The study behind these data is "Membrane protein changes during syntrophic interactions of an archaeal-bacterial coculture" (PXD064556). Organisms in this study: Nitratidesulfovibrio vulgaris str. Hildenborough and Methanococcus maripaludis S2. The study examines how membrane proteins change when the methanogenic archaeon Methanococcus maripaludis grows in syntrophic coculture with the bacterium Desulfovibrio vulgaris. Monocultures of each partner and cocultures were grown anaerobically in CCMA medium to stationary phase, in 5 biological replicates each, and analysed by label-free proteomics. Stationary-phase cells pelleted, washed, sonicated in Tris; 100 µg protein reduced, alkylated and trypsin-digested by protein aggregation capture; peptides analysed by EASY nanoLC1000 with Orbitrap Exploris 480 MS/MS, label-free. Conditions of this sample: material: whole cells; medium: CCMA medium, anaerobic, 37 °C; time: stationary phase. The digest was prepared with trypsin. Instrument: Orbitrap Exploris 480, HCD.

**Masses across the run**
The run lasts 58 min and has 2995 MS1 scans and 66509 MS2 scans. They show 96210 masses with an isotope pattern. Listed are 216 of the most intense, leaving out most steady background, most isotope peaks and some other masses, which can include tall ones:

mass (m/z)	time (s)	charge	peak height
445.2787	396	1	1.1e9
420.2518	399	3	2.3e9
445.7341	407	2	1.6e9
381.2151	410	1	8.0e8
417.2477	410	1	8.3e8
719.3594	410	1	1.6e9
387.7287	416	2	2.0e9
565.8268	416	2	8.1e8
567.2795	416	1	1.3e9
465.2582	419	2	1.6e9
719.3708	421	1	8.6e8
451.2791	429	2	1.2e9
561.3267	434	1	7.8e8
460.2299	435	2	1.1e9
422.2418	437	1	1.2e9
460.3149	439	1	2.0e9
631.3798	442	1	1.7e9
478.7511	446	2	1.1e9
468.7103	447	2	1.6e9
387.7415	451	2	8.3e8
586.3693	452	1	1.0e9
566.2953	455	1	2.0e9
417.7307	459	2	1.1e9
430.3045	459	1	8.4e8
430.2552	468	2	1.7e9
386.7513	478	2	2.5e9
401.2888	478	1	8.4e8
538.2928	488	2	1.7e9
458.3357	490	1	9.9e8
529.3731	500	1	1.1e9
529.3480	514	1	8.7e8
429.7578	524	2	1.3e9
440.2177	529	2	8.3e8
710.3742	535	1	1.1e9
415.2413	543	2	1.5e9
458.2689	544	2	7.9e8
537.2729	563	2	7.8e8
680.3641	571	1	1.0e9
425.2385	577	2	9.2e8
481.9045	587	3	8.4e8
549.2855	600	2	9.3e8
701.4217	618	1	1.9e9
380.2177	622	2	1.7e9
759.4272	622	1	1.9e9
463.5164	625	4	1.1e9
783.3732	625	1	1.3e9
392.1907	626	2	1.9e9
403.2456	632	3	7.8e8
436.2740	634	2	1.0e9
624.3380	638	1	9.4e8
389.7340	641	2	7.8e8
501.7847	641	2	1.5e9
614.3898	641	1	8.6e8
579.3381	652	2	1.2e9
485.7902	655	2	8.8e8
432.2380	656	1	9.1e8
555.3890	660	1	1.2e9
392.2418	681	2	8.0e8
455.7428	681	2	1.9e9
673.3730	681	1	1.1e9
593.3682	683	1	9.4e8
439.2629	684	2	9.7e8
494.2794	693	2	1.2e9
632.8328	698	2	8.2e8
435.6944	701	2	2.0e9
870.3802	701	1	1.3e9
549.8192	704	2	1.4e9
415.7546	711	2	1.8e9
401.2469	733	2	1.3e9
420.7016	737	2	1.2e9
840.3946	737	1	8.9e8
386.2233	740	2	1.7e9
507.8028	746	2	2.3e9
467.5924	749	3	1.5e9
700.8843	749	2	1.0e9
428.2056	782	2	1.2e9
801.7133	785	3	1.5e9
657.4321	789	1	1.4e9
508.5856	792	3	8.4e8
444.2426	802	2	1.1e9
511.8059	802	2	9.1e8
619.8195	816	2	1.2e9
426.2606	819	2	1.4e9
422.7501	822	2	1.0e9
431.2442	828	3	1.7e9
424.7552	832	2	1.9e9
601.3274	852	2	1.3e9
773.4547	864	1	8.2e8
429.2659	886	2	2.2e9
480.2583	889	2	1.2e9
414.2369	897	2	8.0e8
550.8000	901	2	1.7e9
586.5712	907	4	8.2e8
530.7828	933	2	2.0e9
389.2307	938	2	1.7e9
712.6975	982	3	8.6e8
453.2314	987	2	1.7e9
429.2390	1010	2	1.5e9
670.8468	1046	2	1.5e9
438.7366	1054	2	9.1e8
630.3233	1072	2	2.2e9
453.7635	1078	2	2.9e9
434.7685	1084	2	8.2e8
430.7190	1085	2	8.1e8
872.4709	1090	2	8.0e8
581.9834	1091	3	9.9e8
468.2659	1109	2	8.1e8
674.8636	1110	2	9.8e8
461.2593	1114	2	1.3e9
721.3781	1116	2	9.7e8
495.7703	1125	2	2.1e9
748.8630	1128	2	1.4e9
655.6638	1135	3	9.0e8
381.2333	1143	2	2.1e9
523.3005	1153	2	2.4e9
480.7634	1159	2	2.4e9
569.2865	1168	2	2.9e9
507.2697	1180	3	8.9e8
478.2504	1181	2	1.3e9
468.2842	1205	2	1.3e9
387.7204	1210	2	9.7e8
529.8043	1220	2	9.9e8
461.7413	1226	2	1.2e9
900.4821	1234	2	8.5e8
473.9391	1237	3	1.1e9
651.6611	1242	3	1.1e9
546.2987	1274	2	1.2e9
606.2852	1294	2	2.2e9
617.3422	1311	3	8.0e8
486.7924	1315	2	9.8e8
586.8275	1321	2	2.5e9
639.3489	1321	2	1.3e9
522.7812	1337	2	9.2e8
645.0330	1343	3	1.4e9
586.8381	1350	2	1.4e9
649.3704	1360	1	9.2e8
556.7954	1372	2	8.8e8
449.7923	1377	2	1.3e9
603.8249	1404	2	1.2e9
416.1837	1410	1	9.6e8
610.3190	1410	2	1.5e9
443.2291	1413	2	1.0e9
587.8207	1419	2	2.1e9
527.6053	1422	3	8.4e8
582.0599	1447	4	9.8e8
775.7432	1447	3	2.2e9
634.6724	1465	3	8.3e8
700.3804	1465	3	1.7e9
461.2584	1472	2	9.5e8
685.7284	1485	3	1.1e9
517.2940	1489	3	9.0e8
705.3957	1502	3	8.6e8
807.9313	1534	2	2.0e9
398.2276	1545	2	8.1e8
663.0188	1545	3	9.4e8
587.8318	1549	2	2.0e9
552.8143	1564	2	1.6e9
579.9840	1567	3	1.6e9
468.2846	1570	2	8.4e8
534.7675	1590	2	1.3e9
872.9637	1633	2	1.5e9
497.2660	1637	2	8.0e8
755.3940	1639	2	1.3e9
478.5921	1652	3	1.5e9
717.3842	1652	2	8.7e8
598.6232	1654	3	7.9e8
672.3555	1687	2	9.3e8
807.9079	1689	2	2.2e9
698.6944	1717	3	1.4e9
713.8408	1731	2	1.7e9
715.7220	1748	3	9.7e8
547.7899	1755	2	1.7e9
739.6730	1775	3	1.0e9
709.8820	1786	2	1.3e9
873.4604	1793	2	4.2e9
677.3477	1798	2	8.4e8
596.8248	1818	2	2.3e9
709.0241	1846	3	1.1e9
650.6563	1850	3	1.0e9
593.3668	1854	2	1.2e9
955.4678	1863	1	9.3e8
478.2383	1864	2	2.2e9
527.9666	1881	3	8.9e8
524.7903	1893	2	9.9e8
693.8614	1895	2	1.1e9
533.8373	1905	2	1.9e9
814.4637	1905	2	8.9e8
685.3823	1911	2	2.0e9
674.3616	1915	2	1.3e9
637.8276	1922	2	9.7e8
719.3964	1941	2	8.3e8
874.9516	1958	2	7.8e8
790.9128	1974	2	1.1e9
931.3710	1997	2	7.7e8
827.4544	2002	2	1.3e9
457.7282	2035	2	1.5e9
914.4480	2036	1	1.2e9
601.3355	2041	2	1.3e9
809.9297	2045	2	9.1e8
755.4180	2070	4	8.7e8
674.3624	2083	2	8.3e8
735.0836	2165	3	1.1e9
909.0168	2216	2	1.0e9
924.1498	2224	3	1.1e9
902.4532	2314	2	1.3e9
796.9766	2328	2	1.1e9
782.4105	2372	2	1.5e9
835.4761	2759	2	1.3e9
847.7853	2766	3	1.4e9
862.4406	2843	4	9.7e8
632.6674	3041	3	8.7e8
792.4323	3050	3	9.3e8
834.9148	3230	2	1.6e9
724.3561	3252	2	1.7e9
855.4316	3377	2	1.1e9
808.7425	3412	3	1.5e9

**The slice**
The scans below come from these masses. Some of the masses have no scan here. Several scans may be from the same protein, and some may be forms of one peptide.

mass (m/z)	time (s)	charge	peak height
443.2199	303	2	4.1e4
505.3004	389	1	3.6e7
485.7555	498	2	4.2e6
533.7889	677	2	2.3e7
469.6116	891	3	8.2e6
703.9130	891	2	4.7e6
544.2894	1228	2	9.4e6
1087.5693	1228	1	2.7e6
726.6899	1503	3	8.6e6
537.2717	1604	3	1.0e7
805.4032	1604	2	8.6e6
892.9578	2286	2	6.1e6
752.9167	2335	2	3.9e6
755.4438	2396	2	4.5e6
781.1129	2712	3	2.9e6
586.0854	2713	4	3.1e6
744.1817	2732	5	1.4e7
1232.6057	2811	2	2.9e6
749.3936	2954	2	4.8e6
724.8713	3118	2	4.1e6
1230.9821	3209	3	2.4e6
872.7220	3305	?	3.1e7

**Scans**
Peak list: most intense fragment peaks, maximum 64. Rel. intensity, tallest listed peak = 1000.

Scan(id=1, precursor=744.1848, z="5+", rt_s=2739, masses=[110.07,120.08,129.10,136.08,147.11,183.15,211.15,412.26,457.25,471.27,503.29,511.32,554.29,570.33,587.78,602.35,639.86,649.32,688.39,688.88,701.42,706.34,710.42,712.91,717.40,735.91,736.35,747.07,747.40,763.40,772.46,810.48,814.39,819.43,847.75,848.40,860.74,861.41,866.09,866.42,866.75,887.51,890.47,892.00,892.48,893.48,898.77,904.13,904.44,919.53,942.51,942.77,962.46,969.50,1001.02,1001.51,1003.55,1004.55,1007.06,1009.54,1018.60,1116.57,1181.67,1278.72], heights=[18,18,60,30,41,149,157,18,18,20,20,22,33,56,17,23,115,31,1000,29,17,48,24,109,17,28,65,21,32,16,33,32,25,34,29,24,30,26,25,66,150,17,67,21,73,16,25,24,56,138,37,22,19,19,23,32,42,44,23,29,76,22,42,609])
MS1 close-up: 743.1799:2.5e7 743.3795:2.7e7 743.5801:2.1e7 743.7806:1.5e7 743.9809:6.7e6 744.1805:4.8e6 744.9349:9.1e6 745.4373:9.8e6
Ions assigned: nothing assigned
Best candidate: not identified
Seems to contain ions of: LPPYVFAVVNELK (2+, m/z 744.93): y1 147.11, b2 211.15, b5 570.33, y5 602.35, y6 701.42, b6 717.40, y8 919.53, y9 1018.60, y11 1278.72

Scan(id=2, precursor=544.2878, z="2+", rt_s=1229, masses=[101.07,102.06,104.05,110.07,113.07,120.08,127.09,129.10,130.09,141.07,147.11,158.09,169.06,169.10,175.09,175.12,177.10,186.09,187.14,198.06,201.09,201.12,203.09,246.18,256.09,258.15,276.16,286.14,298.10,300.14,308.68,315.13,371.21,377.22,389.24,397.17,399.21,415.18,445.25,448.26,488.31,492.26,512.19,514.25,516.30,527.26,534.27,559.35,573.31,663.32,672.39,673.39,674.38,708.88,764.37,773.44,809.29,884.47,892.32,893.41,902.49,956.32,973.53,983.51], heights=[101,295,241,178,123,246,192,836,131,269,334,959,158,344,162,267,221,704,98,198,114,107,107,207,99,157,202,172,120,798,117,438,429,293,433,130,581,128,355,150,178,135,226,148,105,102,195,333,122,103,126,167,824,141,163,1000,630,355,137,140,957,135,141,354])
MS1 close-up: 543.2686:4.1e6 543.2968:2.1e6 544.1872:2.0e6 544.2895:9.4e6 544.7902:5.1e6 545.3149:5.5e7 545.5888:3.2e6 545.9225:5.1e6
Ions assigned: [(147.11, "y1"), (276.16, "y2"), (389.24, "y3"), (488.31, "y4"), (559.35, "y5"), (674.38, "y6"), (773.44, "y7"), (902.49, "y8"), (973.53, "y9"), (186.09, "b2"), (315.13, "b3"), (129.10, "y1-H2O"), (130.09, "y1-NH3"), (258.15, "y2-H2O"), (169.06, "b2-NH3"), (298.10, "b3-NH3"), (397.17, "b4-NH3"), (158.09, "a2"), (201.09, "internal AE"), (286.14, "internal VDA"), (102.06, "E immonium")]
Best candidate: NAEVDAVLEK - firm, 99%
Source protein: Oligopeptide-binding protein, putative (DVU_2084, Q72AB3, Nitratidesulfovibrio vulgaris)

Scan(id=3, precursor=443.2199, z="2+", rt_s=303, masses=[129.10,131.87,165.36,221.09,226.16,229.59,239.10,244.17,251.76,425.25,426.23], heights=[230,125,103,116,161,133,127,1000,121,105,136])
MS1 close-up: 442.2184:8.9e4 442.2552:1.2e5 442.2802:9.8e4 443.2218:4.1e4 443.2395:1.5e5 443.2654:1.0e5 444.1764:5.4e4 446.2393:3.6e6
Ions assigned: [(244.17, "y2"), (129.10, "y1-H2O"), (226.16, "y2-H2O")]
Best candidate: M(+15.99)KDHNPK - tentative, 40%; another sequence or form - tentative, 60%
Source protein: a variant or close relative of 2-amino-5-formylamino-6-ribosylaminopyrimidin-4(3H)-one 5'-monophosphate deformylase (arfB, Q6LWK4, Methanococcus maripaludis), if the peptide is right

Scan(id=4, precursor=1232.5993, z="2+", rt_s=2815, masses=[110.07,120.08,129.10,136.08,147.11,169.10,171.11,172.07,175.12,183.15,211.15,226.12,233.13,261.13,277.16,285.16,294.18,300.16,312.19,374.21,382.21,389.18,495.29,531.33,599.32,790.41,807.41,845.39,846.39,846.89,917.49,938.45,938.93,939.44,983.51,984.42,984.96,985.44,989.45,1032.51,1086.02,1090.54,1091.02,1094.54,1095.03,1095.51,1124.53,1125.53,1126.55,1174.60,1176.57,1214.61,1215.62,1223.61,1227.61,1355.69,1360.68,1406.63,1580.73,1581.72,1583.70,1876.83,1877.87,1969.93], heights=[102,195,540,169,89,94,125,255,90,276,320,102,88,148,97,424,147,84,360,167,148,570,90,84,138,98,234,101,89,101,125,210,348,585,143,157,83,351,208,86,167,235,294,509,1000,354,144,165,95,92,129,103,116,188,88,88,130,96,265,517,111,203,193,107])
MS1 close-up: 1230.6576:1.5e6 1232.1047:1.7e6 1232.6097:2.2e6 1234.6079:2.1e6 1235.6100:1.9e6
Ions assigned: [(147.11, "y1"), (807.41, "y7"), (938.45, "y8"), (1124.53, "y10"), (1580.73, "y14"), (984.96, "y17++"), (172.07, "b2"), (285.16, "b3"), (382.21, "b4"), (495.29, "b5"), (129.10, "y1-H2O"), (846.39, "y15-NH3++"), (120.08, "F immonium"), (136.08, "Y immonium"), (846.89, "y15-NH3++ iso1"), (1125.53, "y10 iso1"), (1581.72, "y14 iso1")]
Best candidate: NGIPLPYQPEMVADMPFMEGVK at M+1 - fair, 75%; NGIPLPYQ(+0.98)PEMVADMPFMEGVK - speculative, 15%
Source protein: tRNA pseudouridine synthase B (truB, Q72ER4, Nitratidesulfovibrio vulgaris)

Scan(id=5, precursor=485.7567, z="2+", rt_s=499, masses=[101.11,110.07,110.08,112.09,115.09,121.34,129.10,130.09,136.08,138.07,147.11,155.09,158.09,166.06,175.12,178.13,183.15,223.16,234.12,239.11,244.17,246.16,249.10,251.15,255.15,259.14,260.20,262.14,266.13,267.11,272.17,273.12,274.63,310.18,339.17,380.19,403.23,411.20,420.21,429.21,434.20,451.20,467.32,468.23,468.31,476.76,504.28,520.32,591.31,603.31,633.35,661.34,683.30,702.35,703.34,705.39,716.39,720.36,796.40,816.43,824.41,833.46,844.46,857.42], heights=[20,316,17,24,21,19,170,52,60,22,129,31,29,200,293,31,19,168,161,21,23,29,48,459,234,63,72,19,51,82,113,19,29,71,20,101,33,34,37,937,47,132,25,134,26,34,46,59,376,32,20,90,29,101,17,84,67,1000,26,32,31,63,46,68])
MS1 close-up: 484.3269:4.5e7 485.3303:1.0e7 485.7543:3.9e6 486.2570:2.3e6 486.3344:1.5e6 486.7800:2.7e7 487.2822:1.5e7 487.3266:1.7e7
Ions assigned: [(175.12, "y1"), (403.23, "y3"), (504.28, "y4"), (591.31, "y5"), (720.36, "y6"), (857.42, "y7"), (429.21, "y7++"), (251.15, "b2"), (380.19, "b3"), (158.09, "y1-NH3"), (273.12, "y2-NH3"), (702.35, "y6-H2O"), (420.21, "y7-H2O++"), (223.16, "a2"), (239.11, "internal HE-CO"), (249.10, "internal HE-H2O"), (267.11, "internal HE"), (110.07, "H immonium"), (112.09, "R-NH3 immonium")]
Best candidate: LHESTLDR - good, 90%

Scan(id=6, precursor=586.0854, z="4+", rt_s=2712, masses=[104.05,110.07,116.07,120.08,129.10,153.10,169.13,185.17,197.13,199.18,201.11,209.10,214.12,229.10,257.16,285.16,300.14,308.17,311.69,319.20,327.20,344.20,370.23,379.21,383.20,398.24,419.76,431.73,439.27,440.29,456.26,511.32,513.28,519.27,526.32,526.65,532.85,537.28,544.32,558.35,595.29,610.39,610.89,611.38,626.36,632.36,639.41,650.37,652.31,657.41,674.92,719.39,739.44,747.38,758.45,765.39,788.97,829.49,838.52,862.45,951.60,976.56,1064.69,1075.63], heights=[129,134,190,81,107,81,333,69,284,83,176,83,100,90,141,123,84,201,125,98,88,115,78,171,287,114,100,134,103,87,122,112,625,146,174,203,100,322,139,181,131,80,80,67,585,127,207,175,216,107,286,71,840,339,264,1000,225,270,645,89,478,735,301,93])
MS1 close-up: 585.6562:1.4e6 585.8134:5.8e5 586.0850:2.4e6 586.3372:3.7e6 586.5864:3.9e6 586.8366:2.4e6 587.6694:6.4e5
Ions assigned: [(319.20, "y3"), (456.26, "y4"), (513.28, "y5"), (626.36, "y6"), (739.44, "y7"), (838.52, "y8"), (419.76, "y8++"), (951.60, "y9"), (1064.69, "y10"), (532.85, "y10++"), (610.89, "y12++"), (639.41, "y13++"), (674.92, "y14++"), (788.97, "y16++"), (526.32, "y16+++"), (308.17, "b3"), (379.21, "b4"), (537.28, "b6"), (650.37, "b7"), (765.39, "b8"), (383.20, "b8++"), (862.45, "b9"), (431.73, "b9++"), (129.10, "y1-H2O"), (116.07, "y2-NH3++"), (153.10, "b2-H2O"), (519.27, "b6-H2O"), (632.36, "b7-H2O"), (747.38, "b8-H2O"), (201.11, "internal PM-CO"), (209.10, "internal HA"), (214.12, "internal GGV"), (229.10, "internal PM"), (285.16, "internal AGGV"), (300.14, "internal PMA"), (327.20, "internal GGVL"), (104.05, "M immonium"), (110.07, "H immonium"), (526.65, "y16+++ iso1")]
Best candidate: IGHAGTLDPMAGGVLLVLLGHATK - firm, 99%
Source protein: tRNA pseudouridine synthase B (truB, Q72ER4, Nitratidesulfovibrio vulgaris)

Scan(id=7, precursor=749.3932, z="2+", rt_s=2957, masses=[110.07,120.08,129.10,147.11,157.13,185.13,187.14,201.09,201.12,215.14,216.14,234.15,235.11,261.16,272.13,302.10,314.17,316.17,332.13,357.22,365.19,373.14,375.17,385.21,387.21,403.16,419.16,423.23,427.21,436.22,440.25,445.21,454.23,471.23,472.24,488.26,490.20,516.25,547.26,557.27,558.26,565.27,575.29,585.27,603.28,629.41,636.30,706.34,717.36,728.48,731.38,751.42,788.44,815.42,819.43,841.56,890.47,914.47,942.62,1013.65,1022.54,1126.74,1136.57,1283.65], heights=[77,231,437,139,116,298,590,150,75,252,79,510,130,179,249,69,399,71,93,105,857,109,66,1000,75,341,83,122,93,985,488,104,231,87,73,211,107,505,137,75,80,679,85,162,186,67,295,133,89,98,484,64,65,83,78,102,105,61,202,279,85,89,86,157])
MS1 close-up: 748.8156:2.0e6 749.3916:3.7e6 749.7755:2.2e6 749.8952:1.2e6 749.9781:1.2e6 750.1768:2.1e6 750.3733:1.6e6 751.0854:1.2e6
Ions assigned: [(261.16, "y2"), (788.44, "y6"), (1022.54, "y8"), (1136.57, "y9"), (1283.65, "y10"), (215.14, "b2"), (357.22, "y3-NH3"), (187.14, "a2"), (120.08, "F immonium")]
Best candidate: TIFNSFWDIIKN - tentative, 45%; TLFNSFWDIIKN - tentative, 45%
Source protein: Transcriptional regulator, TetR Family Member (MMP0840, Q6LYY9, Methanococcus maripaludis)

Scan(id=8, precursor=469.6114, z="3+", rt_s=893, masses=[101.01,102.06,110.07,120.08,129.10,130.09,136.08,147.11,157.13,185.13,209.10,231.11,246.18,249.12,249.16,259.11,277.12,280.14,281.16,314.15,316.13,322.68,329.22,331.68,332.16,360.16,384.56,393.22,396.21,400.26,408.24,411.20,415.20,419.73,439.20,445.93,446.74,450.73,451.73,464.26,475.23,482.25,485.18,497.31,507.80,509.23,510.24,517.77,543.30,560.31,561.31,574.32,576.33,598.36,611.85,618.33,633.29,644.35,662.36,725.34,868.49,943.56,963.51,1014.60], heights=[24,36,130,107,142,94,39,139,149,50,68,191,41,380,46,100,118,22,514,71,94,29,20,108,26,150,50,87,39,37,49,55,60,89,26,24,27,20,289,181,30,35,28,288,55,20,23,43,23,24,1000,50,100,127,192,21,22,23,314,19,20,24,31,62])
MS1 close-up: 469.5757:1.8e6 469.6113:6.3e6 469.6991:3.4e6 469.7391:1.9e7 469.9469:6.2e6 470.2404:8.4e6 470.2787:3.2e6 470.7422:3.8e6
Ions assigned: [(147.11, "y1"), (943.56, "y8"), (1014.60, "y9"), (507.80, "y9++"), (576.33, "y10++"), (384.56, "y10+++"), (611.85, "y11++"), (408.24, "y11+++"), (445.93, "y12+++"), (185.13, "b2"), (517.77, "b10++"), (574.32, "b11++"), (129.10, "y1-H2O"), (130.09, "y1-NH3"), (157.13, "a2"), (280.14, "internal AHA"), (102.06, "E immonium"), (110.07, "H immonium")]
Best candidate: AIAHAIDREGIIK - firm, 99%
Source protein: Oligopeptide-binding protein, putative (DVU_2084, Q72AB3, Nitratidesulfovibrio vulgaris)
Probably mixed in: EFTPAM(+15.99)VK (2+, m/z 469.74): y2 246.18, b2 277.12, y3 393.22, y4 464.26, y5 561.31, y6 662.36

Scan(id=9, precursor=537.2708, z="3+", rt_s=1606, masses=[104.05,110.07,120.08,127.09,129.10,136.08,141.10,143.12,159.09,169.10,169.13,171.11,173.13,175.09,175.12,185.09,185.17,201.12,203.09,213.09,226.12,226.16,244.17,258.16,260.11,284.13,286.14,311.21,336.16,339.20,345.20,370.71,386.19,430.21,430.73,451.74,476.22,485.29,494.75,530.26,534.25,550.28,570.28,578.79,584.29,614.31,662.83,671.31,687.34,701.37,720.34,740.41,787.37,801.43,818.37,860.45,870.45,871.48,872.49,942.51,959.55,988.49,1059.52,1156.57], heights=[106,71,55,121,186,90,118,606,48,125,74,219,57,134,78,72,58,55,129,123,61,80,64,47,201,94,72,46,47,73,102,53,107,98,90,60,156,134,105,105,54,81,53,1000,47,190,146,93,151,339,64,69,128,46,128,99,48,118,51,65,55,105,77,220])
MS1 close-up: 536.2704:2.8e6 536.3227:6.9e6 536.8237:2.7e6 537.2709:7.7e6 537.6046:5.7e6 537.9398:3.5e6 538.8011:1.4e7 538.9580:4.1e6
Ions assigned: [(175.12, "y1"), (550.28, "y4"), (687.34, "y5"), (818.37, "y6"), (988.49, "y8"), (494.75, "y8++"), (1059.52, "y9"), (530.26, "y9++"), (1156.57, "y10"), (578.79, "y10++"), (614.31, "y11++"), (662.83, "y12++"), (171.11, "b2"), (286.14, "b3"), (570.28, "y10-NH3++"), (143.12, "a2"), (141.10, "internal PA-CO"), (169.10, "internal PA"), (185.09, "internal DP-CO"), (213.09, "internal DP"), (226.12, "internal PAG"), (284.13, "internal DPA"), (339.20, "internal PAGL"), (104.05, "M immonium"), (110.07, "H immonium"), (120.08, "F immonium")]
Best candidate: GIDPAPAGLMHNFNR - firm, 99%
Source protein: Oligopeptide-binding protein, putative (DVU_2084, Q72AB3, Nitratidesulfovibrio vulgaris)

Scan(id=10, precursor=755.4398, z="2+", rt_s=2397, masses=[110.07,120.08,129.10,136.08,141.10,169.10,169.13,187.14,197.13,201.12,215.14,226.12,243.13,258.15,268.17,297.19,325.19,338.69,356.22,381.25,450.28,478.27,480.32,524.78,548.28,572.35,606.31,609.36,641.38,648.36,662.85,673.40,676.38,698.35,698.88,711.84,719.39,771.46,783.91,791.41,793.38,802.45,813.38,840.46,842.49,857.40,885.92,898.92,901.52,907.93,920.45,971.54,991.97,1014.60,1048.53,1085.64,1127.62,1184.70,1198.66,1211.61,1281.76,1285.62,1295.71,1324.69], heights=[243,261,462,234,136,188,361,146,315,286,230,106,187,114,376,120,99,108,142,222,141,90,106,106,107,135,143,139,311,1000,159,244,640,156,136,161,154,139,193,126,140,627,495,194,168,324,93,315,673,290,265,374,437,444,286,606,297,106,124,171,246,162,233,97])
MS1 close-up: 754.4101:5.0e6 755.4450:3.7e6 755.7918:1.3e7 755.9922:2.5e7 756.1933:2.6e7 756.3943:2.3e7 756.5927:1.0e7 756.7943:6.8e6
Ions assigned: [(572.35, "y6"), (673.40, "y7"), (802.45, "y8"), (901.52, "y9"), (1014.60, "y10"), (1085.64, "y11"), (1184.70, "y12"), (1281.76, "y13"), (641.38, "y13++"), (609.36, "b6"), (478.27, "b5-H2O"), (201.12, "a2"), (268.17, "internal PVA"), (381.25, "internal PVAL"), (480.32, "internal PVALV")]
Best candidate: EVPVALVETAIVGGR - firm, 99%
Source protein: tRNA pseudouridine synthase B (truB, Q72ER4, Nitratidesulfovibrio vulgaris)
Probably mixed in: TVRPEDDPFVEHYQTPAILEILYKEDPEFRK (5+, m/z 755.79): y3 450.28, y5 676.38, b6 698.35, y6 791.41, b7 813.38, y7 920.45, y9 1211.61, b11 1285.62, y10 1324.69

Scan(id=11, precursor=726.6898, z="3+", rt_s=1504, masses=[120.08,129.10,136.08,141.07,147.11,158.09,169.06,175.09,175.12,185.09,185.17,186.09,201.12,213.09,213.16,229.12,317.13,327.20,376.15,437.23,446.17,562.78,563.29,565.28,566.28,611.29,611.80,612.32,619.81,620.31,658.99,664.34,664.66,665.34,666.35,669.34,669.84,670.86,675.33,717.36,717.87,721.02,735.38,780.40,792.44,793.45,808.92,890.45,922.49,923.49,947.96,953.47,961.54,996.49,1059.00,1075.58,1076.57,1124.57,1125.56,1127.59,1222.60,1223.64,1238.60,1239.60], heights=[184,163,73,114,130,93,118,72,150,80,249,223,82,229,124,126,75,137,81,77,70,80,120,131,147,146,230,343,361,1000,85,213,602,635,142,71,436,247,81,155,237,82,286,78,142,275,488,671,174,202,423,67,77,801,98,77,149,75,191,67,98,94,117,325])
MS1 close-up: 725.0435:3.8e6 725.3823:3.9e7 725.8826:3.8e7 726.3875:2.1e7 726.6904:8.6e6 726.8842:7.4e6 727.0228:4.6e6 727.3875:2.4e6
Ions assigned: [(175.12, "y1"), (780.40, "y6"), (1127.59, "y9"), (670.86, "y11++"), (735.38, "y12++"), (808.92, "y13++"), (890.45, "y14++"), (947.96, "y15++"), (996.49, "y16++"), (664.66, "y16+++"), (186.09, "b2"), (169.06, "b2-NH3"), (158.09, "a2"), (376.15, "internal PDY"), (120.08, "F immonium"), (136.08, "Y immonium")]
Best candidate: ANPDYFEGRPHIDEVVYR at M+1 - firm, 99%
Source protein: Oligopeptide-binding protein, putative (DVU_2084, Q72AB3, Nitratidesulfovibrio vulgaris)

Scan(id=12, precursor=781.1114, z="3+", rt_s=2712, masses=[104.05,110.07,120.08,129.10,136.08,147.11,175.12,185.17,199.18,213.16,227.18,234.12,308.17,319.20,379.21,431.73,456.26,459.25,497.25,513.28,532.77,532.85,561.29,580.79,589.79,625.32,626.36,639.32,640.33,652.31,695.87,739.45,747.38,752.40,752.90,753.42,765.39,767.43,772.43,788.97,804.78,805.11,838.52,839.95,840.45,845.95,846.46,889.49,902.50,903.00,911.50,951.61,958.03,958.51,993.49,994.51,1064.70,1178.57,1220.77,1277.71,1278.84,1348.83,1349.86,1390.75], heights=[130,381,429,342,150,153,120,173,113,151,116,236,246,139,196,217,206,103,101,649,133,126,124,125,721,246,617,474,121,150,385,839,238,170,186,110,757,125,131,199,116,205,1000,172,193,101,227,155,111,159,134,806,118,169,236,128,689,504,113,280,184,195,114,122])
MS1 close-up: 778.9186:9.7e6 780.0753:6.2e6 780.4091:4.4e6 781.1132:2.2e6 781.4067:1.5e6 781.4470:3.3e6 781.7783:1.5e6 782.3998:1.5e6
The same neutral mass as scan 6, at another charge and at about the same time. Shared peaks include scan 6's y4, y5, y6, y7, y8, y9, y10++ and y16++.
Ions assigned: [(147.11, "y1"), (319.20, "y3"), (456.26, "y4"), (513.28, "y5"), (626.36, "y6"), (739.45, "y7"), (838.52, "y8"), (951.61, "y9"), (532.85, "y10++"), (1220.77, "y12"), (1348.83, "y14"), (788.97, "y16++"), (308.17, "b3"), (379.21, "b4"), (765.39, "b8"), (431.73, "b9++"), (993.49, "b10"), (532.77, "b11++"), (1178.57, "b13"), (589.79, "b13++"), (639.32, "b14++"), (695.87, "b15++"), (752.40, "b16++"), (129.10, "y1-H2O"), (747.38, "b8-H2O"), (185.17, "internal VL-CO"), (199.18, "internal LL-CO"), (213.16, "internal VL"), (227.18, "internal LL"), (104.05, "M immonium"), (110.07, "H immonium"), (752.90, "b16++ iso1")]
Best candidate: IGHAGTLDPMAGGVLLVLLGHATK - firm, 98%
Source protein: tRNA pseudouridine synthase B (truB, Q72ER4, Nitratidesulfovibrio vulgaris)

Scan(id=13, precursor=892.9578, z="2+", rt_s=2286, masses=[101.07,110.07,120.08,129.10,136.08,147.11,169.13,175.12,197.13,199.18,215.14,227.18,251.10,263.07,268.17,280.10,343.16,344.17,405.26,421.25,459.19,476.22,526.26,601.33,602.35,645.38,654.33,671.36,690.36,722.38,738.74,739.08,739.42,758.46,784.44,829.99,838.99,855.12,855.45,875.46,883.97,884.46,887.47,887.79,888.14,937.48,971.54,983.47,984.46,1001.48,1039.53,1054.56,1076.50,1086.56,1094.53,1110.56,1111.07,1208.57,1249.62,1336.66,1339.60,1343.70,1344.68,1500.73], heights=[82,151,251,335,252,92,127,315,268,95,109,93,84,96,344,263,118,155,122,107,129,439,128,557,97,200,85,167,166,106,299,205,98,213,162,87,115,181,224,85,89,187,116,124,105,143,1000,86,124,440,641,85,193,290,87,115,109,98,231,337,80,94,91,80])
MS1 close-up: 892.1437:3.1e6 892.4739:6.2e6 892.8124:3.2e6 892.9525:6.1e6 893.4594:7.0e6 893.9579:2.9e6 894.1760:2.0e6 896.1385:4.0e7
Ions assigned: [(175.12, "y1"), (690.36, "y6"), (971.54, "y9"), (1086.56, "y10"), (1249.62, "y11"), (1336.66, "y12"), (215.14, "b2"), (197.13, "b2-H2O"), (268.17, "b3-H2O"), (136.08, "Y immonium")]
Best candidate: LTAYSYDPALAAEMLR - good, 90%
Source protein: Oligopeptide-binding protein, putative (DVU_2084, Q72AB3, Nitratidesulfovibrio vulgaris)

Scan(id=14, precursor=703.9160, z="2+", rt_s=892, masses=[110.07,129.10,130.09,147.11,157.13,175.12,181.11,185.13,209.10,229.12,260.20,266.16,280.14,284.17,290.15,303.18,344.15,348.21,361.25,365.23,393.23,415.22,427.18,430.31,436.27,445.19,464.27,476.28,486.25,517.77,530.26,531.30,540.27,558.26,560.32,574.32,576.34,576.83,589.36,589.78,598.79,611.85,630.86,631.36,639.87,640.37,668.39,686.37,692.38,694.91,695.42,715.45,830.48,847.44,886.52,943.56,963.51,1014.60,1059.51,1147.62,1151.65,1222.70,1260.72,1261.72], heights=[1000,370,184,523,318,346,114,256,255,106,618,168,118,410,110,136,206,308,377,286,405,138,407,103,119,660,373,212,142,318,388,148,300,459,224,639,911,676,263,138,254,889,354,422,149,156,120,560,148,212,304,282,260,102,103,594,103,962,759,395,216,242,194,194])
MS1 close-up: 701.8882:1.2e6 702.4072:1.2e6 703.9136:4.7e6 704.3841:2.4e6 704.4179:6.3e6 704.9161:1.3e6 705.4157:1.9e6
Same neutral mass as scan 8, at another charge and at about the same time. Recurring here: scan 8's b2, b10++, b11++, y1, y8, y9 and y11++.
Ions assigned: [(147.11, "y1"), (260.20, "y2"), (430.31, "y4"), (715.45, "y6"), (830.48, "y7"), (943.56, "y8"), (1014.60, "y9"), (1151.65, "y10"), (1222.70, "y11"), (611.85, "y11++"), (668.39, "y12++"), (185.13, "b2"), (393.23, "b4"), (464.27, "b5"), (692.38, "b7"), (517.77, "b10++"), (1147.62, "b11"), (574.32, "b11++"), (1260.72, "b12"), (630.86, "b12++"), (129.10, "y1-H2O"), (130.09, "y1-NH3"), (157.13, "a2"), (365.23, "a4"), (694.91, "precursor-H2O++"), (181.11, "internal AH-CO"), (209.10, "internal AH"), (229.12, "internal ID"), (110.07, "H immonium"), (631.36, "b12++ iso1"), (695.42, "precursor-H2O++ iso1"), (1261.72, "b12 iso1")]
Best candidate: AIAHAIDREGIIK - firm, 99%
Source protein: Oligopeptide-binding protein, putative (DVU_2084, Q72AB3, Nitratidesulfovibrio vulgaris)

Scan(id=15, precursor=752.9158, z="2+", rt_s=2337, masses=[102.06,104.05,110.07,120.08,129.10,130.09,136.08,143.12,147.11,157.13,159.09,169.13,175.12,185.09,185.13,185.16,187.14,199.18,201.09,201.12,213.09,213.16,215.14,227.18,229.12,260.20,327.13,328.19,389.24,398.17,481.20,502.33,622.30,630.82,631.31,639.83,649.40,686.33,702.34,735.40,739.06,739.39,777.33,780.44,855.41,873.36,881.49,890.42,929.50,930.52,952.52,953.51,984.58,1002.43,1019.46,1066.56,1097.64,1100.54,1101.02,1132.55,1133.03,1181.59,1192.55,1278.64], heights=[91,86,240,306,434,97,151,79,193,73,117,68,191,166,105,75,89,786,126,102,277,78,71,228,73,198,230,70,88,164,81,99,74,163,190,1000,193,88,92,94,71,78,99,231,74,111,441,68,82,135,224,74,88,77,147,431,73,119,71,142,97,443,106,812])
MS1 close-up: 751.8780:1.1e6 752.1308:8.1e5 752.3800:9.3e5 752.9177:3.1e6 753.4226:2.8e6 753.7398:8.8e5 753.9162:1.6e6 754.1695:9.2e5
Ions assigned: [(147.11, "y1"), (260.20, "y2"), (389.24, "y3"), (502.33, "y4"), (649.40, "y5"), (780.44, "y6"), (881.49, "y7"), (952.52, "y8"), (1066.56, "y9"), (1181.59, "y10"), (1278.64, "y11"), (639.83, "y11++"), (227.18, "b2"), (129.10, "y1-H2O"), (130.09, "y1-NH3"), (630.82, "y11-H2O++"), (631.31, "y11-NH3++"), (199.18, "a2"), (185.09, "internal PD-CO"), (213.09, "internal PD"), (327.13, "internal PDN"), (398.17, "internal PDNA"), (102.06, "E immonium"), (104.05, "M immonium"), (120.08, "F immonium")]
Best candidate: IIPDNATMFLELK - firm, 99%
Source protein: Oligopeptide-binding protein, putative (DVU_2084, Q72AB3, Nitratidesulfovibrio vulgaris)

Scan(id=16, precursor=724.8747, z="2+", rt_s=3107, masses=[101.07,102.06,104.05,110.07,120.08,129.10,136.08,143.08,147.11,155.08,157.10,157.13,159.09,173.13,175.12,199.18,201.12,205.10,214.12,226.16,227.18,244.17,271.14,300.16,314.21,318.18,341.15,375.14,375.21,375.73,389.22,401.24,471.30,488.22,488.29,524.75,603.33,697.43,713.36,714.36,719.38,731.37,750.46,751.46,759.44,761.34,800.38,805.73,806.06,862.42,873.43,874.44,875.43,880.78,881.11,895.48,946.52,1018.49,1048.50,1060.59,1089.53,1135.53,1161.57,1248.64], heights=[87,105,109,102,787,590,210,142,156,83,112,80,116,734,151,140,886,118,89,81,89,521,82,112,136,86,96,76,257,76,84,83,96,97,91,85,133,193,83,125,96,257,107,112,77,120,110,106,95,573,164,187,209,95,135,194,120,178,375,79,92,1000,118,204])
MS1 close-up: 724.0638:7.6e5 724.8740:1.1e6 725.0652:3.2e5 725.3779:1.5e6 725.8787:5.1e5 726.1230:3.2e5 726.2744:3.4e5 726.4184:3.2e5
Ions assigned: [(147.11, "y1"), (244.17, "y2"), (375.21, "y3"), (488.29, "y4"), (731.37, "y6"), (862.42, "y7"), (1048.50, "y8"), (524.75, "y8++"), (1135.53, "y9"), (201.12, "b2"), (314.21, "b3"), (401.24, "b4"), (129.10, "y1-H2O"), (226.16, "y2-H2O"), (714.36, "y6-NH3"), (173.13, "a2"), (199.18, "internal LI-CO"), (227.18, "internal LI"), (101.07, "Q immonium"), (104.05, "M immonium"), (159.09, "W immonium")]
Best candidate: SLISWMQDIMPK - firm, 99%
Source protein: Oligopeptide-binding protein, putative (DVU_2084, Q72AB3, Nitratidesulfovibrio vulgaris)

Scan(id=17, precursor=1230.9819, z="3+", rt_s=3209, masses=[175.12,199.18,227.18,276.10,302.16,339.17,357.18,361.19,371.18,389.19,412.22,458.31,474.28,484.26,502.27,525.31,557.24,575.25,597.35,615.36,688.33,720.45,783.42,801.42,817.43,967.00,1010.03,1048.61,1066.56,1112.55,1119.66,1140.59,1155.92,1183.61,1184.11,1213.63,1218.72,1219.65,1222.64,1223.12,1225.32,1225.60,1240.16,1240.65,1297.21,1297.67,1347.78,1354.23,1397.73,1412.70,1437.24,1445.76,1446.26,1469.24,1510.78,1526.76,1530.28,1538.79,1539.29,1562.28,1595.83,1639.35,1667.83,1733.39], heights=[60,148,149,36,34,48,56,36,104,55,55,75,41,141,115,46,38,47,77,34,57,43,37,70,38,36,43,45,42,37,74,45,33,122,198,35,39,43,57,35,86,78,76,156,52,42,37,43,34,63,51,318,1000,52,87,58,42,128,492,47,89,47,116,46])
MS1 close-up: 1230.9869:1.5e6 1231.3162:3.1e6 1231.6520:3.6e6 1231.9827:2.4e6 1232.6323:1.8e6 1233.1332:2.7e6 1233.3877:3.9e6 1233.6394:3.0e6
Ions assigned: [(175.12, "y1"), (458.31, "y4"), (720.45, "y6"), (1048.61, "y9"), (1119.66, "y10"), (1218.72, "y11"), (1347.78, "y12"), (1010.03, "y19++"), (1066.56, "y20++"), (1183.61, "y22++"), (1240.16, "y23++"), (1445.76, "y27++"), (1538.79, "y29++"), (227.18, "b2"), (502.27, "b5"), (615.36, "b6"), (801.42, "b8"), (1437.24, "y27-NH3++"), (1530.28, "y29-NH3++"), (484.26, "b5-H2O"), (597.35, "b6-H2O"), (783.42, "b8-H2O"), (199.18, "a2"), (474.28, "a5"), (1225.32, "precursor-NH3+++"), (276.10, "internal MGS"), (302.16, "internal IMG"), (389.19, "internal IMGS"), (412.22, "internal PSNL"), (525.31, "internal PSNLI"), (1184.11, "y22++ iso1"), (1446.26, "y27++ iso1")]
Best candidate: IIMGSIGEPSNLISFLSSDASSHEVASQLYVGLLR - good, 90%
Source protein: Oligopeptide-binding protein, putative (DVU_2084, Q72AB3, Nitratidesulfovibrio vulgaris)

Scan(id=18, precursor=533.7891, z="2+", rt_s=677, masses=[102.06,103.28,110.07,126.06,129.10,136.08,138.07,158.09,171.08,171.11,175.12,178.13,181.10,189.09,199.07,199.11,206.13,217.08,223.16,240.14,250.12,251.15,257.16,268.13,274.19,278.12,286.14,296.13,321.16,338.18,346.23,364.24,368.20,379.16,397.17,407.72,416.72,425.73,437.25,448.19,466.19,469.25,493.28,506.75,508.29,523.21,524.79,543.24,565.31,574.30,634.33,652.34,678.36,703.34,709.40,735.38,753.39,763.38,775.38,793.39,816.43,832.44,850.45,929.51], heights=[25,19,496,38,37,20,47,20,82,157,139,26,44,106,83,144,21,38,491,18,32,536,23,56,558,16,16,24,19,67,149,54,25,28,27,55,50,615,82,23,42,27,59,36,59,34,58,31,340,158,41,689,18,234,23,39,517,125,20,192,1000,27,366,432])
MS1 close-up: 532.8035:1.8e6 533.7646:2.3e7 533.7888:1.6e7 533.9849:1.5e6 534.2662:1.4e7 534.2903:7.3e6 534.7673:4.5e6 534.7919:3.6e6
Ions assigned: [(175.12, "y1"), (274.19, "y2"), (574.30, "y5"), (703.34, "y6"), (816.43, "y7"), (929.51, "y8"), (251.15, "b2"), (364.24, "b3"), (493.28, "b4"), (678.36, "b6"), (793.39, "b7"), (158.09, "y1-NH3"), (257.16, "y2-NH3"), (346.23, "b3-H2O"), (775.38, "b7-H2O"), (223.16, "a2"), (524.79, "precursor-H2O++"), (102.06, "E immonium"), (110.07, "H immonium")]
Best candidate: HLLEGQDVR - firm, 99%
Source protein: Oligopeptide-binding protein, putative (DVU_2084, Q72AB3, Nitratidesulfovibrio vulgaris)
Probably mixed in: ESPTSGAVYR (2+, m/z 533.77): b2 217.08, y2 338.18, y3 437.25, y4 508.29, y5 565.31, y6 652.34, y7 753.39, y8 850.45

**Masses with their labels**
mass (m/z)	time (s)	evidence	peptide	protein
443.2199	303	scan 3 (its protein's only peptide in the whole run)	M(+15.99)KDHNPK (only a guess)	a variant or close relative of arfB, if the peptide is right (rests on one peptide)
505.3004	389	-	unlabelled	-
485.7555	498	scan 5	LHESTLDR	-
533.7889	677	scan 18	HLLEGQDVR	Oligopeptide-binding protein, putative (Q72AB3)
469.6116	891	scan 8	AIAHAIDREGIIK	Oligopeptide-binding protein, putative (Q72AB3)
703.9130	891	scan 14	AIAHAIDREGIIK	Oligopeptide-binding protein, putative (Q72AB3)
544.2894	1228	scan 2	NAEVDAVLEK	Oligopeptide-binding protein, putative (Q72AB3)
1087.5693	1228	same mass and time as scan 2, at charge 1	NAEVDAVLEK	Oligopeptide-binding protein, putative (Q72AB3)
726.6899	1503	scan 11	ANPDYFEGRPHIDEVVYR at M+1	Oligopeptide-binding protein, putative (Q72AB3)
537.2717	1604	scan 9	GIDPAPAGLMHNFNR	Oligopeptide-binding protein, putative (Q72AB3)
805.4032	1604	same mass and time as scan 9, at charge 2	GIDPAPAGLMHNFNR	Oligopeptide-binding protein, putative (Q72AB3)
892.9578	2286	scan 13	LTAYSYDPALAAEMLR	Oligopeptide-binding protein, putative (Q72AB3)
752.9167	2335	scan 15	IIPDNATMFLELK	Oligopeptide-binding protein, putative (Q72AB3)
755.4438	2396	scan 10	EVPVALVETAIVGGR	truB
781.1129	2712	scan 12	IGHAGTLDPMAGGVLLVLLGHATK	truB
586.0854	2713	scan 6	IGHAGTLDPMAGGVLLVLLGHATK	truB
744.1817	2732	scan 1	unlabelled	-
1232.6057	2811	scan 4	NGIPLPYQPEMVADMPFMEGVK at M+1 (uncertain)	truB
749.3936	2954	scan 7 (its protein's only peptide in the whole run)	TIFNSFWDIIKN (I or L uncertain)	Transcriptional regulator, TetR Family Member (Q6LYY9) (rests on one peptide)
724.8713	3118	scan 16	SLISWMQDIMPK	Oligopeptide-binding protein, putative (Q72AB3)
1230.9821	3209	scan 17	IIMGSIGEPSNLISFLSSDASSHEVASQLYVGLLR	Oligopeptide-binding protein, putative (Q72AB3)
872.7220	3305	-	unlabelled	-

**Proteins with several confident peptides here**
- Scans 2, 8, 9, 11, 13, 14, 15, 16, 17 and 18: 9 peptides of Oligopeptide-binding protein, putative (DVU_2084, Q72AB3, Nitratidesulfovibrio vulgaris). These scans cover residues 64-98, 188-208, 237-267, 324-336, 361-376, 483-492 and 537-551 of its 565 residues.
- Scans 4, 6, 10 and 12: 3 peptides of tRNA pseudouridine synthase B (truB, Q72ER4, Nitratidesulfovibrio vulgaris). These scans cover residues 34-57, 250-271 and 279-293 of its 304 residues.